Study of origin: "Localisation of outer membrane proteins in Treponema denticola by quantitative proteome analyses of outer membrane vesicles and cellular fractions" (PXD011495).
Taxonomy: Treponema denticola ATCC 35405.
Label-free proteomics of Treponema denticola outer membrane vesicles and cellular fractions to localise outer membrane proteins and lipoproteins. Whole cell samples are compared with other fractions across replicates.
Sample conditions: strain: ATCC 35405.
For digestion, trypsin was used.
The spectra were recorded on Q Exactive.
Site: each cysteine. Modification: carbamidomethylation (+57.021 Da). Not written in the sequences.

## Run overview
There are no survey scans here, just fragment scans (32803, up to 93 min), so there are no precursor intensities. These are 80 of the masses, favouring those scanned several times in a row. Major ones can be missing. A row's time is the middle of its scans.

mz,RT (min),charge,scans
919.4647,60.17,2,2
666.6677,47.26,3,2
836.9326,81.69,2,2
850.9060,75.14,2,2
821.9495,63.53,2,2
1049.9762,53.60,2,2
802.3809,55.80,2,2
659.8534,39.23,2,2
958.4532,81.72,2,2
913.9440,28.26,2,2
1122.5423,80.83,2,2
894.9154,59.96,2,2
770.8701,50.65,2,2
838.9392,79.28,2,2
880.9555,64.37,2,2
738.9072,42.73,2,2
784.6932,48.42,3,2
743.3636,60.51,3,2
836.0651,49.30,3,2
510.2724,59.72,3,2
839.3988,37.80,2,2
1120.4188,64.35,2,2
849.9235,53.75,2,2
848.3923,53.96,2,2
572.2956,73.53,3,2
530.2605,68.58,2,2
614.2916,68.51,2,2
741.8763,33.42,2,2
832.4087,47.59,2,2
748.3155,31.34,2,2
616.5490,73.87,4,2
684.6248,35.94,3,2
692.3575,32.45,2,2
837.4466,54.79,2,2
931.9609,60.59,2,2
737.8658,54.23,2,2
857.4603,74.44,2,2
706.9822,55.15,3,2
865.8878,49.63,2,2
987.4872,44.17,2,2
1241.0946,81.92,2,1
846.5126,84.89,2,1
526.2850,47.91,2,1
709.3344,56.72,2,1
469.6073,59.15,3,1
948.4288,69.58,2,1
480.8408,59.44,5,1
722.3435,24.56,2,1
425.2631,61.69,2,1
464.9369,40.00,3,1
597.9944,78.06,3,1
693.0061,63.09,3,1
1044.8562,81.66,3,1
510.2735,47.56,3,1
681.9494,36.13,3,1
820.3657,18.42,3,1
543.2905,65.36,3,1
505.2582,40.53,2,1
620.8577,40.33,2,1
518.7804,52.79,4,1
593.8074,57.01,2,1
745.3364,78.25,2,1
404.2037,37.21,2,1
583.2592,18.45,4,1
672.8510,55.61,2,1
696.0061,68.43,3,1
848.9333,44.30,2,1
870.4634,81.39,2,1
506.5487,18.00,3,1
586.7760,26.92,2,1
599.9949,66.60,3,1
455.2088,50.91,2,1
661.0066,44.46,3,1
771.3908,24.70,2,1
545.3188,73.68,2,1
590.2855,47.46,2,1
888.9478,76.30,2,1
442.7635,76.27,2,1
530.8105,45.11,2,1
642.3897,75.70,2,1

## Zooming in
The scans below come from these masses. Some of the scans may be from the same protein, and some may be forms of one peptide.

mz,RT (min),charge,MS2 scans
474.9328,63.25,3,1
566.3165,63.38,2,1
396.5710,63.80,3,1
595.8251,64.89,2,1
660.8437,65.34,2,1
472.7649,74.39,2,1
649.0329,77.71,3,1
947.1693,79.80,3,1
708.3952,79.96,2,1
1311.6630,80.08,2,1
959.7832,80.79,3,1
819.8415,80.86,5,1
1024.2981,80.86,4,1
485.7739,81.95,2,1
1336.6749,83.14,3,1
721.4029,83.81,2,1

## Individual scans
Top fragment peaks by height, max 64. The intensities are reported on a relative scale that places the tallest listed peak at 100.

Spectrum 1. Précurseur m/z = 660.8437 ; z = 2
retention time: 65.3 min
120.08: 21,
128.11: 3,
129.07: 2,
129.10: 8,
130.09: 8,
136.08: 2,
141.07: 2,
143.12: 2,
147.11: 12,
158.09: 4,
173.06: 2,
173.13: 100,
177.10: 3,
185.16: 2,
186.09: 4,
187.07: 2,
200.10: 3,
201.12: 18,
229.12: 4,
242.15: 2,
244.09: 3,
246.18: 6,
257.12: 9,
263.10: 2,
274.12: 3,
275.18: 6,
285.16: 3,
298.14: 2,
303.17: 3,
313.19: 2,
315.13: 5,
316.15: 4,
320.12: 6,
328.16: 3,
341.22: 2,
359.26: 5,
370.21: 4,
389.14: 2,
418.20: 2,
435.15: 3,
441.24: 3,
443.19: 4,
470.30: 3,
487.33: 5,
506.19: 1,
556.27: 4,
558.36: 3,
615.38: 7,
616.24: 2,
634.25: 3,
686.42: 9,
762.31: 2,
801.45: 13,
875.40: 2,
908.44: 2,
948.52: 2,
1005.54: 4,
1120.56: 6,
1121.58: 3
Putative peptide: SLDGFDAGAQLVK
Est. probability: 99%
Assignments: 147.11 (y_1), 246.18 (y_2), 359.26 (y_3), 487.33 (y_4), 558.36 (y_5), 615.38 (y_6), 686.42 (y_7), 801.45 (y_8), 948.52 (y_9), 1005.54 (y_10), 1120.56 (y_11), 201.12 (b_2), 316.15 (b_3), 129.10 (y_1-H2O), 130.09 (y_1-NH3), 470.30 (y_4-NH3), 298.14 (b_3-H2O), 173.13 (a_2), 129.07 (internal AG), 173.06 (internal DG), 187.07 (internal DA), 200.10 (internal AQ), 229.12 (internal LD), 242.15 (internal QL), 244.09 (internal DAG), 257.12 (internal GAQ), 263.10 (internal FD), 313.19 (internal AQL), 315.13 (internal DAGA), 320.12 (internal DGF), 328.16 (internal AGAQ), 341.22 (internal QLV), 370.21 (internal GAQL), 435.15 (internal DGFD), 120.08 (immonium F)

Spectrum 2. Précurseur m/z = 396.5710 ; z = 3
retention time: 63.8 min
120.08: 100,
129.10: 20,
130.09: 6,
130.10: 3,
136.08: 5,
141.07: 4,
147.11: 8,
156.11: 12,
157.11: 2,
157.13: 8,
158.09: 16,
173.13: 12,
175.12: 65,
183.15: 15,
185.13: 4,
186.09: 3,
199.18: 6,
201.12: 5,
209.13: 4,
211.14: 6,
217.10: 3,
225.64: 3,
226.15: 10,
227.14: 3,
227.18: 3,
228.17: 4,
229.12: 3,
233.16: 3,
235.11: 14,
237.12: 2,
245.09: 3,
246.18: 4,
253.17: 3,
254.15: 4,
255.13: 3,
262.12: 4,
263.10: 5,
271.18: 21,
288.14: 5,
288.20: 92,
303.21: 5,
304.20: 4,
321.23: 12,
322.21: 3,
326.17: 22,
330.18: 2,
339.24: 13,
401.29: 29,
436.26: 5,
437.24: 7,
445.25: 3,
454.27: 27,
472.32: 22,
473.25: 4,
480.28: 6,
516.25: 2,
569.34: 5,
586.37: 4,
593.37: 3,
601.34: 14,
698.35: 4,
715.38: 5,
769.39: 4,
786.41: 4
Putative peptide: KPIDFNAILR as its M+1 isotope
Est. probability: 99%
Assignments: 175.12 (y_1), 288.20 (y_2), 401.29 (y_3), 472.32 (y_4), 586.37 (y_5), 226.15 (b_2), 339.24 (b_3), 454.27 (b_4), 601.34 (b_5), 715.38 (b_6), 786.41 (b_7), 157.11 (y_1-H2O), 158.09 (y_1-NH3), 271.18 (y_2-NH3), 569.34 (y_5-NH3), 209.13 (b_2-NH3), 321.23 (b_3-H2O), 322.21 (b_3-NH3), 436.26 (b_4-H2O), 437.24 (b_4-NH3), 698.35 (b_6-NH3), 769.39 (b_7-NH3), 157.13 (internal AI-CO), 183.15 (internal PI-CO), 185.13 (internal AI), 186.09 (internal NA), 199.18 (internal IL-CO), 201.12 (internal ID-CO), 211.14 (internal PI), 227.18 (internal IL), 229.12 (internal ID), 235.11 (internal DF-CO), 262.12 (internal FN), 263.10 (internal DF), 326.17 (internal PID), 120.08 (immonium F)

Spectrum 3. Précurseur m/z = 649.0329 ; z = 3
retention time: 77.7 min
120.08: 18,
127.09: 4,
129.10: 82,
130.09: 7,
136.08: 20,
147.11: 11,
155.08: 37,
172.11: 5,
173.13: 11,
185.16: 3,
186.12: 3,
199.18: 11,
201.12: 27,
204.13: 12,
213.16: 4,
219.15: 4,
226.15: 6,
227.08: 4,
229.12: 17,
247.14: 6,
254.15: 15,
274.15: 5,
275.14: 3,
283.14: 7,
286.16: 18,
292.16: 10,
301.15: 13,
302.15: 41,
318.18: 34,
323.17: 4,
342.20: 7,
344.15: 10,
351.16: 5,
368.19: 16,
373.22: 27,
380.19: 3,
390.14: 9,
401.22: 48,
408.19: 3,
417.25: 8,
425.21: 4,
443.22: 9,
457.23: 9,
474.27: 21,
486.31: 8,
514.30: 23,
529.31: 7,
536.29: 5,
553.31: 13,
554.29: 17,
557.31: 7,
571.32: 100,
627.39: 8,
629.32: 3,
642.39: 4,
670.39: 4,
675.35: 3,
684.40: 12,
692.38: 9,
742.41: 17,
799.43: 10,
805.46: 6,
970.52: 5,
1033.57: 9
Putative peptide: YKPGFVILDIDLPGVNGK
Est. probability: 99%
Assignments: 147.11 (y_1), 204.13 (y_2), 318.18 (y_3), 417.25 (y_4), 474.27 (y_5), 571.32 (y_6), 286.16 (y_6^2), 684.40 (y_7), 799.43 (y_8), 292.16 (b_2), 692.38 (b_6), 805.46 (b_7), 1033.57 (b_9), 129.10 (y_1-H2O), 130.09 (y_1-NH3), 186.12 (y_2-H2O), 301.15 (y_3-NH3), 554.29 (y_6-NH3), 274.15 (b_2-H2O), 275.14 (b_2-NH3), 675.35 (b_6-NH3), 254.15 (internal PGV), 302.15 (internal PGF), 342.20 (internal ILD), 344.15 (internal DID), 368.19 (internal PGVN), 401.22 (internal PGFV), 425.21 (internal PGVNG), 514.30 (internal PGFVI), 627.39 (internal PGFVIL), 120.08 (immonium F), 136.08 (immonium Y)

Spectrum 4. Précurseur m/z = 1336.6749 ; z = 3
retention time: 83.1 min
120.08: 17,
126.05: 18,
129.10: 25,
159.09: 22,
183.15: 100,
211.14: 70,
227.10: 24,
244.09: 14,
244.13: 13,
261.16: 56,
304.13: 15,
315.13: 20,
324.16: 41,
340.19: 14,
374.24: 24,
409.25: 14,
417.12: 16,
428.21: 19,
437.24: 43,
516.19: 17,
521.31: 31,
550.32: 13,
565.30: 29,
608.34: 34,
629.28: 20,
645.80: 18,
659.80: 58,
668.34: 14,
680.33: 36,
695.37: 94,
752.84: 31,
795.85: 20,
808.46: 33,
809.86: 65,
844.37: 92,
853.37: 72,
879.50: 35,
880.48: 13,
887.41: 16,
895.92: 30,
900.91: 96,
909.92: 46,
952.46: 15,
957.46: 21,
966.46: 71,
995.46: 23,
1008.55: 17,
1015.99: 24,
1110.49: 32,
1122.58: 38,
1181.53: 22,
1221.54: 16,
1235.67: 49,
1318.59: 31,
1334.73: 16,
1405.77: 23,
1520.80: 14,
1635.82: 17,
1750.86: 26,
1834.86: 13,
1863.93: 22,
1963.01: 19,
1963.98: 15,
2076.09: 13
Putative peptide: IPPELQDSLDDAHWNSIIVIDDDAVLNEAISSFLNK as its M+1 isotope
Est. probability: 99%
Assignments: 261.16 (y_2), 374.24 (y_3), 521.31 (y_4), 608.34 (y_5), 695.37 (y_6), 808.46 (y_7), 879.50 (y_8), 1122.58 (y_10), 1235.67 (y_11), 1334.73 (y_12), 1405.77 (y_13), 1520.80 (y_14), 1635.82 (y_15), 1750.86 (y_16), 1863.93 (y_17), 1963.01 (y_18), 2076.09 (y_19), 211.14 (b_2), 437.24 (b_4), 550.32 (b_5), 909.92 (b_16^2), 966.46 (b_17^2), 129.10 (y_1-H2O), 244.13 (y_2-NH3), 900.91 (b_16-H2O^2), 957.46 (b_17-H2O^2), 183.15 (a_2), 409.25 (a_4), 227.10 (internal PE), 244.09 (internal QD), 315.13 (internal NEA), 324.16 (internal PPE), 340.19 (internal PEL), 417.12 (internal DDDA), 565.30 (internal PPELQ), 680.33 (internal PPELQD), 120.08 (immonium F), 159.09 (immonium W)

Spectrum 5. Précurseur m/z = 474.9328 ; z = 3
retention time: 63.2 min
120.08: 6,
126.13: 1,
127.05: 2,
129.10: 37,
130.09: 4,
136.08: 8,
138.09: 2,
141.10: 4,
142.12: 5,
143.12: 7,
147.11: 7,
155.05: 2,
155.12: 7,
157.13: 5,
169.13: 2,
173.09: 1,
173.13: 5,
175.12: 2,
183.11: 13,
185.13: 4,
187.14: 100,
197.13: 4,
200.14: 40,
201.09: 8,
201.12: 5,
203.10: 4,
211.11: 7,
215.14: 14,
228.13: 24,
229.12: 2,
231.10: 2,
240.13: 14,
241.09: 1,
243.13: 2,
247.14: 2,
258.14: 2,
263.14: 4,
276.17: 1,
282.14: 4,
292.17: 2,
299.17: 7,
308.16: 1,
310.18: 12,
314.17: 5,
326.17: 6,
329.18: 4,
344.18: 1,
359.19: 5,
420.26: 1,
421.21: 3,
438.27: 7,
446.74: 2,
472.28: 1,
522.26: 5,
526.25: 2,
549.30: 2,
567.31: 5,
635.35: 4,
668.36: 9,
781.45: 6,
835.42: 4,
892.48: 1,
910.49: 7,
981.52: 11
Putative peptide: TLNLAELTEKYK
Est. probability: 99%
Assignments: 147.11 (y_1), 310.18 (y_2), 438.27 (y_3), 567.31 (y_4), 668.36 (y_5), 781.45 (y_6), 910.49 (y_7), 981.52 (y_8), 215.14 (b_2), 329.18 (b_3), 129.10 (y_1-H2O), 130.09 (y_1-NH3), 292.17 (y_2-H2O), 420.26 (y_3-H2O), 549.30 (y_4-H2O), 326.17 (y_5-NH3^2), 892.48 (y_7-H2O), 446.74 (y_7-H2O^2), 197.13 (b_2-H2O), 187.14 (a_2), 157.13 (internal LA-CO), 173.09 (internal AE-CO), 185.13 (internal LA), 200.14 (internal LN-CO), 201.09 (internal AE), 203.10 (internal TE-CO), 228.13 (internal LN), 231.10 (internal TE), 240.13 (internal EK-H2O), 243.13 (internal EL), 258.14 (internal EK), 299.17 (internal NLA), 314.17 (internal LAE), 344.18 (internal ELT), 359.19 (internal TEK), 421.21 (internal EKY), 472.28 (internal LTEK), 522.26 (internal TEKY), 136.08 (immonium Y)

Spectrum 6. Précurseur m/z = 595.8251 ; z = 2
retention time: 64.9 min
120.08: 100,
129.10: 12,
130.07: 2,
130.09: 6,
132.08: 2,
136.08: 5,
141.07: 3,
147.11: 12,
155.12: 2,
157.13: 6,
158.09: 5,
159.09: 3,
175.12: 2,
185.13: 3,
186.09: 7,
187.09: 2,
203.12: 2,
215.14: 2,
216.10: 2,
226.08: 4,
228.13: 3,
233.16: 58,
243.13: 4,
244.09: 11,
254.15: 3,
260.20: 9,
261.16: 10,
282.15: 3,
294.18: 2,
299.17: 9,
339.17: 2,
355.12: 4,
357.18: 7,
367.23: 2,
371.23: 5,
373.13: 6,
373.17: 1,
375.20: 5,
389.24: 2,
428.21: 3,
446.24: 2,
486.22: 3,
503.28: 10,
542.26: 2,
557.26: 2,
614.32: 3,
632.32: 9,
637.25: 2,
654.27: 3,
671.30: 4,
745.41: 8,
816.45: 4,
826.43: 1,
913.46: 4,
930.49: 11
Putative peptide: FINALENELK
Est. probability: 99%
Assignments: 147.11 (y_1), 260.20 (y_2), 389.24 (y_3), 503.28 (y_4), 632.32 (y_5), 745.41 (y_6), 816.45 (y_7), 930.49 (y_8), 261.16 (b_2), 375.20 (b_3), 446.24 (b_4), 129.10 (y_1-H2O), 130.09 (y_1-NH3), 371.23 (y_3-H2O), 913.46 (y_8-NH3), 233.16 (a_2), 157.13 (internal AL-CO), 158.09 (internal NA-CO), 185.13 (internal AL), 186.09 (internal NA), 215.14 (internal LE-CO), 216.10 (internal EN-CO), 226.08 (internal EN-H2O), 228.13 (internal IN), 243.13 (internal LE), 244.09 (internal EN), 299.17 (internal INA), 339.17 (internal LEN-H2O), 355.12 (internal ENE-H2O), 357.18 (internal LEN), 373.13 (internal ENE), 428.21 (internal NALE), 486.22 (internal LENE), 120.08 (immonium F)

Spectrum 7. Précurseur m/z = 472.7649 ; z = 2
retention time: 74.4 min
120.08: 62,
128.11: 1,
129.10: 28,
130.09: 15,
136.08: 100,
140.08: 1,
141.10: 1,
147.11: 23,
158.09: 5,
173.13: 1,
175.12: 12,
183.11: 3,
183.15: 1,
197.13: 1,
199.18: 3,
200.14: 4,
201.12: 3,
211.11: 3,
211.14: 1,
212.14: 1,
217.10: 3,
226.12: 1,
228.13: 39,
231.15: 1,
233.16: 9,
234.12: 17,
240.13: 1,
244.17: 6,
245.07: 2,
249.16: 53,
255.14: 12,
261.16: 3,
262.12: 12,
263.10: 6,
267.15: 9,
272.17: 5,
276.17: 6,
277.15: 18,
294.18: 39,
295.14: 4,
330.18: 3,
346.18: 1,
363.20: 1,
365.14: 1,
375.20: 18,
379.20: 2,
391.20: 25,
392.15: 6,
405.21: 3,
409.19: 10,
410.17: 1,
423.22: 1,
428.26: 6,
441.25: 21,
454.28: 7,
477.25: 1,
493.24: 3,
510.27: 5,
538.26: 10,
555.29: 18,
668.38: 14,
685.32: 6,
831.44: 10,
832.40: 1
Putative peptide: IYINFFK
Est. probability: 99%
Assignments: 147.11 (y_1), 294.18 (y_2), 441.25 (y_3), 555.29 (y_4), 668.38 (y_5), 831.44 (y_6), 277.15 (b_2), 129.10 (y_1-H2O), 130.09 (y_1-NH3), 276.17 (y_2-H2O), 538.26 (y_4-NH3), 249.16 (a_2), 200.14 (internal IN-CO), 228.13 (internal IN), 234.12 (internal NF-CO), 262.12 (internal NF), 267.15 (internal FF-CO), 295.14 (internal FF), 375.20 (internal INF), 391.20 (internal YIN), 409.19 (internal NFF), 120.08 (immonium F), 136.08 (immonium Y)

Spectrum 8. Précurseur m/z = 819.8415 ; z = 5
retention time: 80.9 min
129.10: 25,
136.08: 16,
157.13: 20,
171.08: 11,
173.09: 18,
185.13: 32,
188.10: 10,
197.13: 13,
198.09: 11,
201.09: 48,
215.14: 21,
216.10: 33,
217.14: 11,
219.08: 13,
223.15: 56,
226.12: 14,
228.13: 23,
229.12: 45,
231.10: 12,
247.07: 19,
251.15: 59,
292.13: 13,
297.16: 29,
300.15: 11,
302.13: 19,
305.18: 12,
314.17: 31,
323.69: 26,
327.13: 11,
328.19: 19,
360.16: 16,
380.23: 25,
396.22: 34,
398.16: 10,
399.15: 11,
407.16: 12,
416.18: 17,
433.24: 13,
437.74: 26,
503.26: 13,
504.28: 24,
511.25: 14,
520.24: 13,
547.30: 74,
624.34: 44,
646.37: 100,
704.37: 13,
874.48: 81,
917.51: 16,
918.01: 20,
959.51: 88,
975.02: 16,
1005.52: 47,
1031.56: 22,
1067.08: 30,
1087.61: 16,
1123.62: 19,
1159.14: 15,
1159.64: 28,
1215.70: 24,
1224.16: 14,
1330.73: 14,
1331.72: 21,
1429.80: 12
Putative peptide: HIPAGAVIDMLAEINTEALALDYQIVDKKPGTSIAQGTK as its M+3 isotope
Est. probability: 95%
Next best: HIPAGAVIDMLAEIN[Deamidated]TEALALDYQIVDKKPGTSIAQGTK as its M+2 isotope (5%)
The 1 Da shift has two readings: isotope or deamidation.
Assignments (best match): 305.18 (y_3), 433.24 (y_4), 504.28 (y_5), 959.51 (y_10), 1087.61 (y_11), 1215.70 (y_12), 1330.73 (y_13), 1429.80 (y_14), 917.51 (y_17^2), 975.02 (y_18^2), 1031.56 (y_19^2), 1067.08 (y_20^2), 1123.62 (y_21^2), 1159.14 (y_22^2), 251.15 (b_2), 547.30 (b_6), 646.37 (b_7), 323.69 (b_7^2), 380.23 (b_8^2), 874.48 (b_9), 437.74 (b_9^2), 1005.52 (b_10), 503.26 (b_10^2), 129.10 (y_1-H2O), 223.15 (a_2), 157.13 (internal LA-CO), 173.09 (internal AE-CO), 185.13 (internal LA), 188.10 (internal NT-CO), 198.09 (internal NT-H2O), 201.09 (internal AE), 216.10 (internal NT), 219.08 (internal DM-CO), 226.12 (internal PAG), 228.13 (internal IN), 229.12 (internal ID), 231.10 (internal TE), 247.07 (internal DM), 292.13 (internal YQ), 297.16 (internal PAGA), 300.15 (internal ALD), 302.13 (internal TEA), 314.17 (internal LAE), 328.19 (internal VID), 360.16 (internal IDM), 396.22 (internal PAGAV), 407.16 (internal DYQ), 416.18 (internal NTEA), 520.24 (internal LDYQ), 136.08 (immonium Y), 918.01 (y_17^2+i), 1159.64 (y_22^2+i)

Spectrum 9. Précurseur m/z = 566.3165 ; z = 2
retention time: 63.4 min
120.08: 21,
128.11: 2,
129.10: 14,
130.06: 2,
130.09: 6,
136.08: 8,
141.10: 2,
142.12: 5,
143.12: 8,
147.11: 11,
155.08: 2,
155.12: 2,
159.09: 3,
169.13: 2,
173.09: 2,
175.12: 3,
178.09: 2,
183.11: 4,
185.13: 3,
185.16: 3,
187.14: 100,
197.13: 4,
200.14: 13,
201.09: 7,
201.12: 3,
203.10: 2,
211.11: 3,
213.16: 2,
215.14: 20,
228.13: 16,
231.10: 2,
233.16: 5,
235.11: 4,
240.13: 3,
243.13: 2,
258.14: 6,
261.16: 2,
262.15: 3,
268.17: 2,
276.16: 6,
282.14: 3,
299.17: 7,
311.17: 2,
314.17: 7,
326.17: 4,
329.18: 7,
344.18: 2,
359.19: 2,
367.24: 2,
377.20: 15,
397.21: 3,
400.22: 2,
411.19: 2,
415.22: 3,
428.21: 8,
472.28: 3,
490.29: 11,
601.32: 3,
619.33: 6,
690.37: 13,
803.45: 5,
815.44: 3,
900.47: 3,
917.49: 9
Compared with scan 5, this peptide measures about 291.16 Da lighter. The peaks in common include that scan's b_2, b_3 and y_1. Shifted by that mass: scan 5's y_4 to 276.16 (y_2 here), y_5 to 377.20 (y_3 here), y_6 to 490.29 (y_4 here), y_7 to 619.33 (y_5 here), y_8 to 690.37 (y_6 here).
Putative peptide: TLNLAELTEK
Est. probability: 99%
Assignments: 147.11 (y_1), 276.16 (y_2), 377.20 (y_3), 490.29 (y_4), 619.33 (y_5), 690.37 (y_6), 803.45 (y_7), 917.49 (y_8), 215.14 (b_2), 329.18 (b_3), 129.10 (y_1-H2O), 130.09 (y_1-NH3), 258.14 (y_2-H2O), 359.19 (y_3-H2O), 472.28 (y_4-H2O), 601.32 (y_5-H2O), 900.47 (y_8-NH3), 197.13 (b_2-H2O), 311.17 (b_3-H2O), 187.14 (a_2), 173.09 (internal AE-CO), 185.13 (internal LA), 200.14 (internal LN-CO), 201.09 (internal AE), 203.10 (internal TE-CO), 228.13 (internal LN), 231.10 (internal TE), 243.13 (internal EL), 299.17 (internal NLA), 314.17 (internal LAE), 326.17 (internal ELT-H2O), 344.18 (internal ELT), 415.22 (internal AELT), 428.21 (internal NLAE)

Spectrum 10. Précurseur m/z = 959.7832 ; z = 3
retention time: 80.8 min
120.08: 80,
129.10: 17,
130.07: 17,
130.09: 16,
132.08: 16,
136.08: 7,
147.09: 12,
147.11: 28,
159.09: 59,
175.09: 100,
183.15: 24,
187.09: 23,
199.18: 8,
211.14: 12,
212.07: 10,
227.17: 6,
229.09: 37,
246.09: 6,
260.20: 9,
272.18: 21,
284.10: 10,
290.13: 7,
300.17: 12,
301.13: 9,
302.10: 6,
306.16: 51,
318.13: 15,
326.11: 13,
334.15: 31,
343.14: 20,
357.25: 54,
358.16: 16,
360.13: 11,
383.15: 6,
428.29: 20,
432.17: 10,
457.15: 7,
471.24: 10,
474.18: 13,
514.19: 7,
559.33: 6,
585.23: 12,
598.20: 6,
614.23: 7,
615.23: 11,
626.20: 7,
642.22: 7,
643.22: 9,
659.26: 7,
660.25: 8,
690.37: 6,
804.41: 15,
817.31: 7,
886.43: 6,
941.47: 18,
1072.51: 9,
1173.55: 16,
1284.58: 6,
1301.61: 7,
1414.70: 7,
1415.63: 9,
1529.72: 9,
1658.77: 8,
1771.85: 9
Putative peptide: FWNNNMWILEDLQTMHNMMAPIK
Est. probability: 99%
Assignments: 147.11 (y_1), 260.20 (y_2), 357.25 (y_3), 428.29 (y_4), 559.33 (y_5), 690.37 (y_6), 804.41 (y_7), 941.47 (y_8), 1072.51 (y_9), 1173.55 (y_10), 1301.61 (y_11), 1414.70 (y_12), 1529.72 (y_13), 1658.77 (y_14), 1771.85 (y_15), 886.43 (y_15^2), 334.15 (b_2), 129.10 (y_1-H2O), 130.09 (y_1-NH3), 1284.58 (y_11-NH3), 659.26 (b_5-NH3), 306.16 (a_2), 183.15 (internal PI-CO), 199.18 (internal IL-CO), 211.14 (internal PI), 227.17 (internal IL), 229.09 (internal NN), 246.09 (internal NM), 272.18 (internal WI-CO), 290.13 (internal MW-CO), 300.17 (internal WI), 301.13 (internal WN), 318.13 (internal MW), 343.14 (internal NNN), 358.16 (internal LED), 360.13 (internal NNM), 383.15 (internal MHN), 432.17 (internal NMW), 471.24 (internal ILED), 474.18 (internal NNNM), 514.19 (internal MHNM), 120.08 (immonium F), 159.09 (immonium W)

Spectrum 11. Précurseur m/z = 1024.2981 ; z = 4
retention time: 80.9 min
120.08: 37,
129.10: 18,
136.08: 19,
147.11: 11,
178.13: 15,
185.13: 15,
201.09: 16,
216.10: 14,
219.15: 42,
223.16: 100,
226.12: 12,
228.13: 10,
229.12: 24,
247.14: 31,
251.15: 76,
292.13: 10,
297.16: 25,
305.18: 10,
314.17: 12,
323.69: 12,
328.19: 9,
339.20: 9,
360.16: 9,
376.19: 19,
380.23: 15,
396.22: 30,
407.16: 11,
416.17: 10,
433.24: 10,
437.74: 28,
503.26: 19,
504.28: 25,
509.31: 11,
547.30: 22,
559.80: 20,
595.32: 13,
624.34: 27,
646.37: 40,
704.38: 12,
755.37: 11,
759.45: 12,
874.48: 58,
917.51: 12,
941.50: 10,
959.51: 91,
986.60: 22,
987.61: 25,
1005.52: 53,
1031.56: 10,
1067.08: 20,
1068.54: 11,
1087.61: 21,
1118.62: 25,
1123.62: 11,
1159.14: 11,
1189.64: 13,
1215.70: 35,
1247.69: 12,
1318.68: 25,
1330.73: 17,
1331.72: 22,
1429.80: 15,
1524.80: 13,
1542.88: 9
Putative peptide: HIPAGAVIDMLAEINTEALALDYQIVDKKPGTSIAQGTK as its M+2 isotope
Est. probability: 85%
Next best: HIPAGAVIDMLAEIN[Deamidated]TEALALDYQIVDKKPGTSIAQGTK as its M+1 isotope (15%)
The 1 Da shift has two readings: isotope or deamidation.
Assignments (best match): 147.11 (y_1), 305.18 (y_3), 433.24 (y_4), 504.28 (y_5), 959.51 (y_10), 1087.61 (y_11), 1215.70 (y_12), 1330.73 (y_13), 1429.80 (y_14), 1542.88 (y_15), 917.51 (y_17^2), 1031.56 (y_19^2), 1067.08 (y_20^2), 1123.62 (y_21^2), 1159.14 (y_22^2), 251.15 (b_2), 547.30 (b_6), 646.37 (b_7), 323.69 (b_7^2), 759.45 (b_8), 380.23 (b_8^2), 874.48 (b_9), 437.74 (b_9^2), 1005.52 (b_10), 503.26 (b_10^2), 559.80 (b_11^2), 1189.64 (b_12), 595.32 (b_12^2), 1318.68 (b_13), 129.10 (y_1-H2O), 941.50 (y_10-H2O), 223.16 (a_2), 185.13 (internal LA), 201.09 (internal AE), 216.10 (internal NT), 226.12 (internal PAG), 228.13 (internal IN), 229.12 (internal ID), 292.13 (internal YQ), 297.16 (internal PAGA), 314.17 (internal LAE), 328.19 (internal VID), 339.20 (internal IPAG), 360.16 (internal IDM), 396.22 (internal PAGAV), 407.16 (internal DYQ), 136.08 (immonium Y)

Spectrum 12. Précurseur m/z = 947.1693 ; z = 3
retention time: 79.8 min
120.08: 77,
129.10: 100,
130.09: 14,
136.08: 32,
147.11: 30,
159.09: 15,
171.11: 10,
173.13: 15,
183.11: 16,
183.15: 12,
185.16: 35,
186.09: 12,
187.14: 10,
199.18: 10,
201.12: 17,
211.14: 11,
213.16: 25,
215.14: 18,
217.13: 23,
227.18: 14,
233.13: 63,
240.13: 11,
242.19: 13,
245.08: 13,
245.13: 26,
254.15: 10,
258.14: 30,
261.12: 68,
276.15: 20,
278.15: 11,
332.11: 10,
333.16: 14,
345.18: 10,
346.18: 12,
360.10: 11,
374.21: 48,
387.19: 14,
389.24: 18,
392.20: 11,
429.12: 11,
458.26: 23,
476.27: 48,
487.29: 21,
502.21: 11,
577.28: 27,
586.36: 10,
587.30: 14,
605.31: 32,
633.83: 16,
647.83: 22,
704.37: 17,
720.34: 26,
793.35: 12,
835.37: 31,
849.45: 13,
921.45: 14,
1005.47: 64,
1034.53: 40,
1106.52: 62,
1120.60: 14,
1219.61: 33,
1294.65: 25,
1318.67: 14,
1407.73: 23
Putative peptide: IKTDPFFGQPYIIVITGLDDESLEK as its M+1 isotope
Est. probability: 99%
Assignments: 147.11 (y_1), 276.15 (y_2), 389.24 (y_3), 476.27 (y_4), 605.31 (y_5), 720.34 (y_6), 835.37 (y_7), 1005.47 (y_9), 1106.52 (y_10), 1219.61 (y_11), 1318.67 (y_12), 242.19 (b_2), 458.26 (b_4), 849.45 (b_7), 1034.53 (b_9), 1294.65 (b_11), 647.83 (b_11^2), 1407.73 (b_12), 704.37 (b_12^2), 129.10 (y_1-H2O), 130.09 (y_1-NH3), 258.14 (y_2-H2O), 587.30 (y_5-H2O), 171.11 (internal GL), 173.13 (internal SL-CO), 183.11 (internal SL-H2O), 185.16 (internal IV-CO), 186.09 (internal GQ), 187.14 (internal IT-CO), 199.18 (internal II-CO), 201.12 (internal SL), 213.16 (internal IV), 215.14 (internal IT), 217.13 (internal PF-CO), 227.18 (internal II), 233.13 (internal PY-CO), 245.08 (internal DE), 245.13 (internal PF), 261.12 (internal PY), 332.11 (internal DES), 333.16 (internal FGQ), 345.18 (internal KTD), 360.10 (internal DDE), 374.21 (internal PYI), 387.19 (internal TGLD), 392.20 (internal PFF), 487.29 (internal PYII), 577.28 (internal PFFGQ), 586.36 (internal PYIIV), 120.08 (immonium F), 136.08 (immonium Y)

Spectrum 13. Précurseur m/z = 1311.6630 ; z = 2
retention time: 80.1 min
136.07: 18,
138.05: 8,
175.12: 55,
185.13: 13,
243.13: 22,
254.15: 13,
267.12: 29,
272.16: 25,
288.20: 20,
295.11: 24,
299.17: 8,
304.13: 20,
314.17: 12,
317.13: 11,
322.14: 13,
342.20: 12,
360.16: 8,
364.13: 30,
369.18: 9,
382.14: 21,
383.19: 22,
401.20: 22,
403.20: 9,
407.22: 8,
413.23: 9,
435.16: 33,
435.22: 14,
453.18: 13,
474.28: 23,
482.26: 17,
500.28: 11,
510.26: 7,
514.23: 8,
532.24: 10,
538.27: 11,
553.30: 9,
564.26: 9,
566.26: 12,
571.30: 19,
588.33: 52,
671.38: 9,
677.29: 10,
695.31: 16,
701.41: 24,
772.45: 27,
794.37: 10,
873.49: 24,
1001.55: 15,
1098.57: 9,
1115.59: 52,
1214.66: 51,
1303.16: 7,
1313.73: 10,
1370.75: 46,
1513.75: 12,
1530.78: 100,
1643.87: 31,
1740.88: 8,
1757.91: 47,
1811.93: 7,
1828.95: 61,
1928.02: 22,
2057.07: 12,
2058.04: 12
Putative peptide: MYSALEVANICGVVNQTAINWIR
Est. probability: 99%
Assignments: 175.12 (y_1), 288.20 (y_2), 474.28 (y_3), 588.33 (y_4), 701.41 (y_5), 772.45 (y_6), 873.49 (y_7), 1001.55 (y_8), 1115.59 (y_9), 1214.66 (y_10), 1313.73 (y_11), 1370.75 (y_12), 1530.78 (y_13), 1643.87 (y_14), 1757.91 (y_15), 1828.95 (y_16), 1928.02 (y_17), 2057.07 (y_18), 295.11 (b_2), 382.14 (b_3), 453.18 (b_4), 566.26 (b_5), 695.31 (b_6), 794.37 (b_7), 571.30 (y_4-NH3), 1098.57 (y_9-NH3), 1513.75 (y_13-NH3), 1740.88 (y_15-NH3), 1811.93 (y_16-NH3), 364.13 (b_3-H2O), 435.16 (b_4-H2O), 677.29 (b_6-H2O), 267.12 (a_2), 538.27 (a_5), 1303.16 (prec-NH3^2), 254.15 (internal SAL-H2O), 272.16 (internal SAL), 299.17 (internal ANI), 304.13 (internal YSA-H2O), 314.17 (internal ALE), 317.13 (internal CGV), 322.14 (internal YSA), 342.20 (internal LEV), 401.20 (internal SALE), 435.22 (internal YSAL), 136.07 (immonium Y)

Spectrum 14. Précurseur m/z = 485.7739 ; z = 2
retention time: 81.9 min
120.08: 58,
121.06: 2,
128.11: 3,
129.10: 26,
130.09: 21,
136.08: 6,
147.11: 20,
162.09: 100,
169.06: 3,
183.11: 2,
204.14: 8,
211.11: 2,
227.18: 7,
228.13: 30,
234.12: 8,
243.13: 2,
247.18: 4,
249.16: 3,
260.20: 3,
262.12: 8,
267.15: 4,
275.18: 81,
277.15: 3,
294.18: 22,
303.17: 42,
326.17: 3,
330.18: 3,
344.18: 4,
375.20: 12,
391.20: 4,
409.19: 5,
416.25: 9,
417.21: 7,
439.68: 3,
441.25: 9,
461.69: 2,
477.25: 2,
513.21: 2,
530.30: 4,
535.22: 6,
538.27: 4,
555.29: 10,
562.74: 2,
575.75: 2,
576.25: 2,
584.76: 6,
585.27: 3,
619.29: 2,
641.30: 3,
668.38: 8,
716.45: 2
Relative to scan 7, this peptide measures about 26.02 Da heavier. Shared peaks include that scan's y_1, y_2, y_3, y_4 and y_5. Moved by the same mass: that scan's b_2 to 303.17.
Putative peptide: [Delta:H(2)C(2)]-IYINFFK
Est. probability: 90%
Assignments: 147.11 (y_1), 294.18 (y_2), 441.25 (y_3), 555.29 (y_4), 668.38 (y_5), 303.17 (b_2), 416.25 (b_3), 530.30 (b_4), 129.10 (y_1-H2O), 130.09 (y_1-NH3), 277.15 (y_2-NH3), 538.27 (y_4-NH3), 275.18 (a_2), 228.13 (internal IN), 234.12 (internal NF-CO), 262.12 (internal NF), 375.20 (internal INF), 391.20 (internal YIN), 409.19 (internal NFF), 120.08 (immonium F), 136.08 (immonium Y)

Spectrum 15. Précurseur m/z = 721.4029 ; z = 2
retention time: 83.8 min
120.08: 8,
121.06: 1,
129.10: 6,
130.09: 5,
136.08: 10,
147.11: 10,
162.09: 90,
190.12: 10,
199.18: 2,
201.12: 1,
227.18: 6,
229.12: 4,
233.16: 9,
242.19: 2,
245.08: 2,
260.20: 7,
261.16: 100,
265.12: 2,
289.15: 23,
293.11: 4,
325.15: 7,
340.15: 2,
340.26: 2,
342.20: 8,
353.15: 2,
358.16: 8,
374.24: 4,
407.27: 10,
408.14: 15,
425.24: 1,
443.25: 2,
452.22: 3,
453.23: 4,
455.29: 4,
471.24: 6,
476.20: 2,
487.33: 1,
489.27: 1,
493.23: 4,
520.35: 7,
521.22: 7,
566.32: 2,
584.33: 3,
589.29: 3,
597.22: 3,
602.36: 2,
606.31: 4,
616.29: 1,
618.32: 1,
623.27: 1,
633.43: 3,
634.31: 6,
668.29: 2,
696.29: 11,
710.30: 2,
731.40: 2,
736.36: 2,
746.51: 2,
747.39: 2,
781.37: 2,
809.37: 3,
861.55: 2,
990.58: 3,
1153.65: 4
Putative peptide: [Delta:H(2)C(2)]-VYYEDLLLFIK
Est. probability: 90%
Assignments: 147.11 (y_1), 260.20 (y_2), 407.27 (y_3), 520.35 (y_4), 633.43 (y_5), 746.51 (y_6), 861.55 (y_7), 990.58 (y_8), 1153.65 (y_9), 289.15 (b_2), 452.22 (b_3), 696.29 (b_5), 809.37 (b_6), 129.10 (y_1-H2O), 130.09 (y_1-NH3), 242.19 (y_2-H2O), 261.16 (a_2), 668.29 (a_5), 781.37 (a_6), 199.18 (internal LL-CO), 201.12 (internal DL-CO), 227.18 (internal LL), 229.12 (internal DL), 245.08 (internal ED), 265.12 (internal YE-CO), 293.11 (internal YE), 340.15 (internal EDL-H2O), 340.26 (internal LLL), 342.20 (internal DLL), 358.16 (internal EDL), 374.24 (internal LLF), 408.14 (internal YED), 455.29 (internal DLLL), 471.24 (internal EDLL), 487.33 (internal LLLF), 521.22 (internal YEDL), 120.08 (immonium F), 136.08 (immonium Y)

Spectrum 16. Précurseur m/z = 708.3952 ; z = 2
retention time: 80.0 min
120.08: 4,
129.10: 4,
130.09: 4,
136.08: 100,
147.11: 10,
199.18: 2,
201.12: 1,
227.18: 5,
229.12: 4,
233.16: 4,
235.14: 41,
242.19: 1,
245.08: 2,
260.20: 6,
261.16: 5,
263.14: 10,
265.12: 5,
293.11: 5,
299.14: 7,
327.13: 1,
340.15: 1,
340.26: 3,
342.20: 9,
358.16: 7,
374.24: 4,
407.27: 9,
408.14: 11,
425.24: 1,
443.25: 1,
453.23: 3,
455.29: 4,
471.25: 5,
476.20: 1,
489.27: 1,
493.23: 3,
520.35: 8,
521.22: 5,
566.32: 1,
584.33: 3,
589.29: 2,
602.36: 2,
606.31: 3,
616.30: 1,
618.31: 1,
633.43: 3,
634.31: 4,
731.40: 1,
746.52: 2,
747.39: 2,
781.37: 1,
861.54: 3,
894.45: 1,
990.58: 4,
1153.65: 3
Relative to scan 15, the neutral mass is about 26.02 Da lighter. The peaks in common include that scan's y_2, y_3, y_4, y_5, y_6, y_7, y_8 and y_9. Shifted by that mass: scan 15's b_2 to 263.14.
Putative peptide: VYYEDLLLFIK
Est. probability: 99%
Assignments: 147.11 (y_1), 260.20 (y_2), 407.27 (y_3), 520.35 (y_4), 633.43 (y_5), 746.52 (y_6), 861.54 (y_7), 990.58 (y_8), 1153.65 (y_9), 263.14 (b_2), 129.10 (y_1-H2O), 130.09 (y_1-NH3), 242.19 (y_2-H2O), 235.14 (a_2), 199.18 (internal LL-CO), 201.12 (internal DL-CO), 227.18 (internal LL), 229.12 (internal DL), 233.16 (internal LF-CO), 245.08 (internal ED), 261.16 (internal LF), 265.12 (internal YE-CO), 293.11 (internal YE), 299.14 (internal YY-CO), 327.13 (internal YY), 340.15 (internal EDL-H2O), 340.26 (internal LLL), 342.20 (internal DLL), 358.16 (internal EDL), 374.24 (internal LLF), 408.14 (internal YED), 455.29 (internal DLLL), 471.25 (internal EDLL), 521.22 (internal YEDL), 120.08 (immonium F), 136.08 (immonium Y)

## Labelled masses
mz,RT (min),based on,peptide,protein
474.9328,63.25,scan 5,TLNLAELTEKYK,Uncharacterized protein (Q73J64)
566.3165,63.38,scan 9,TLNLAELTEK,Uncharacterized protein (Q73J64)
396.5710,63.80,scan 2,KPIDFNAILR as its M+1 isotope,DNA-binding response regulator (Q73PE4)
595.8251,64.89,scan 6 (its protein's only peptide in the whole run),FINALENELK,Factor H binding protein B domain-containing protein (Q73RI0) (rests on one peptide)
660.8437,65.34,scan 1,SLDGFDAGAQLVK,DNA-binding response regulator (Q73PE4)
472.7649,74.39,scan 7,IYINFFK,Uncharacterized protein (Q73J64)
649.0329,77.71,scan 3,YKPGFVILDIDLPGVNGK,DNA-binding response regulator (Q73PE4)
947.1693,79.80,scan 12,IKTDPFFGQPYIIVITGLDDESLEK as its M+1 isotope,DNA-binding response regulator (Q73PE4)
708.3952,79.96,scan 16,VYYEDLLLFIK,DNA-binding response regulator (Q73PE4)
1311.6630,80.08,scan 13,MYSALEVANICGVVNQTAINWIR,DNA-binding response regulator (Q73PE4)
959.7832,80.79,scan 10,FWNNNMWILEDLQTMHNMMAPIK,Uncharacterized protein (Q73J64)
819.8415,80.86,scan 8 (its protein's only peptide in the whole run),HIPAGAVIDMLAEINTEALALDYQIVDKKPGTSIAQGTK as its M+3 isotope,Factor H binding protein B domain-containing protein (Q73RI0) (rests on one peptide)
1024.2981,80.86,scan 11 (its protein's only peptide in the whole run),HIPAGAVIDMLAEINTEALALDYQIVDKKPGTSIAQGTK as its M+2 isotope,Factor H binding protein B domain-containing protein (Q73RI0) (rests on one peptide)
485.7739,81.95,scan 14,[Delta:H(2)C(2)]-IYINFFK,Uncharacterized protein (Q73J64)
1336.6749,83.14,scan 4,IPPELQDSLDDAHWNSIIVIDDDAVLNEAISSFLNK as its M+1 isotope,DNA-binding response regulator (Q73PE4)
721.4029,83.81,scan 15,[Delta:H(2)C(2)]-VYYEDLLLFIK,DNA-binding response regulator (Q73PE4)

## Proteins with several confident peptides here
- Scans 1, 2, 3, 4, 12, 13, 15 and 16: 7 peptides of DNA-binding response regulator (TDE_0855, Q73PE4). These scans cover residues 1-23, 39-49, 55-90, 100-130, 136-160 and 173-182 of its 189 residues.
- Scans 5, 7, 9, 10 and 14: 4 peptides of Uncharacterized protein (TDE_2712, Q73J64). These scans cover residues 77-111 and 138-144 of its 175 residues.
- Scans 6, 8 and 11: 2 peptides of Factor H binding protein B domain-containing protein (TDE_0108, Q73RI0). These scans cover residues 38-47 and 50-88 of its 102 residues.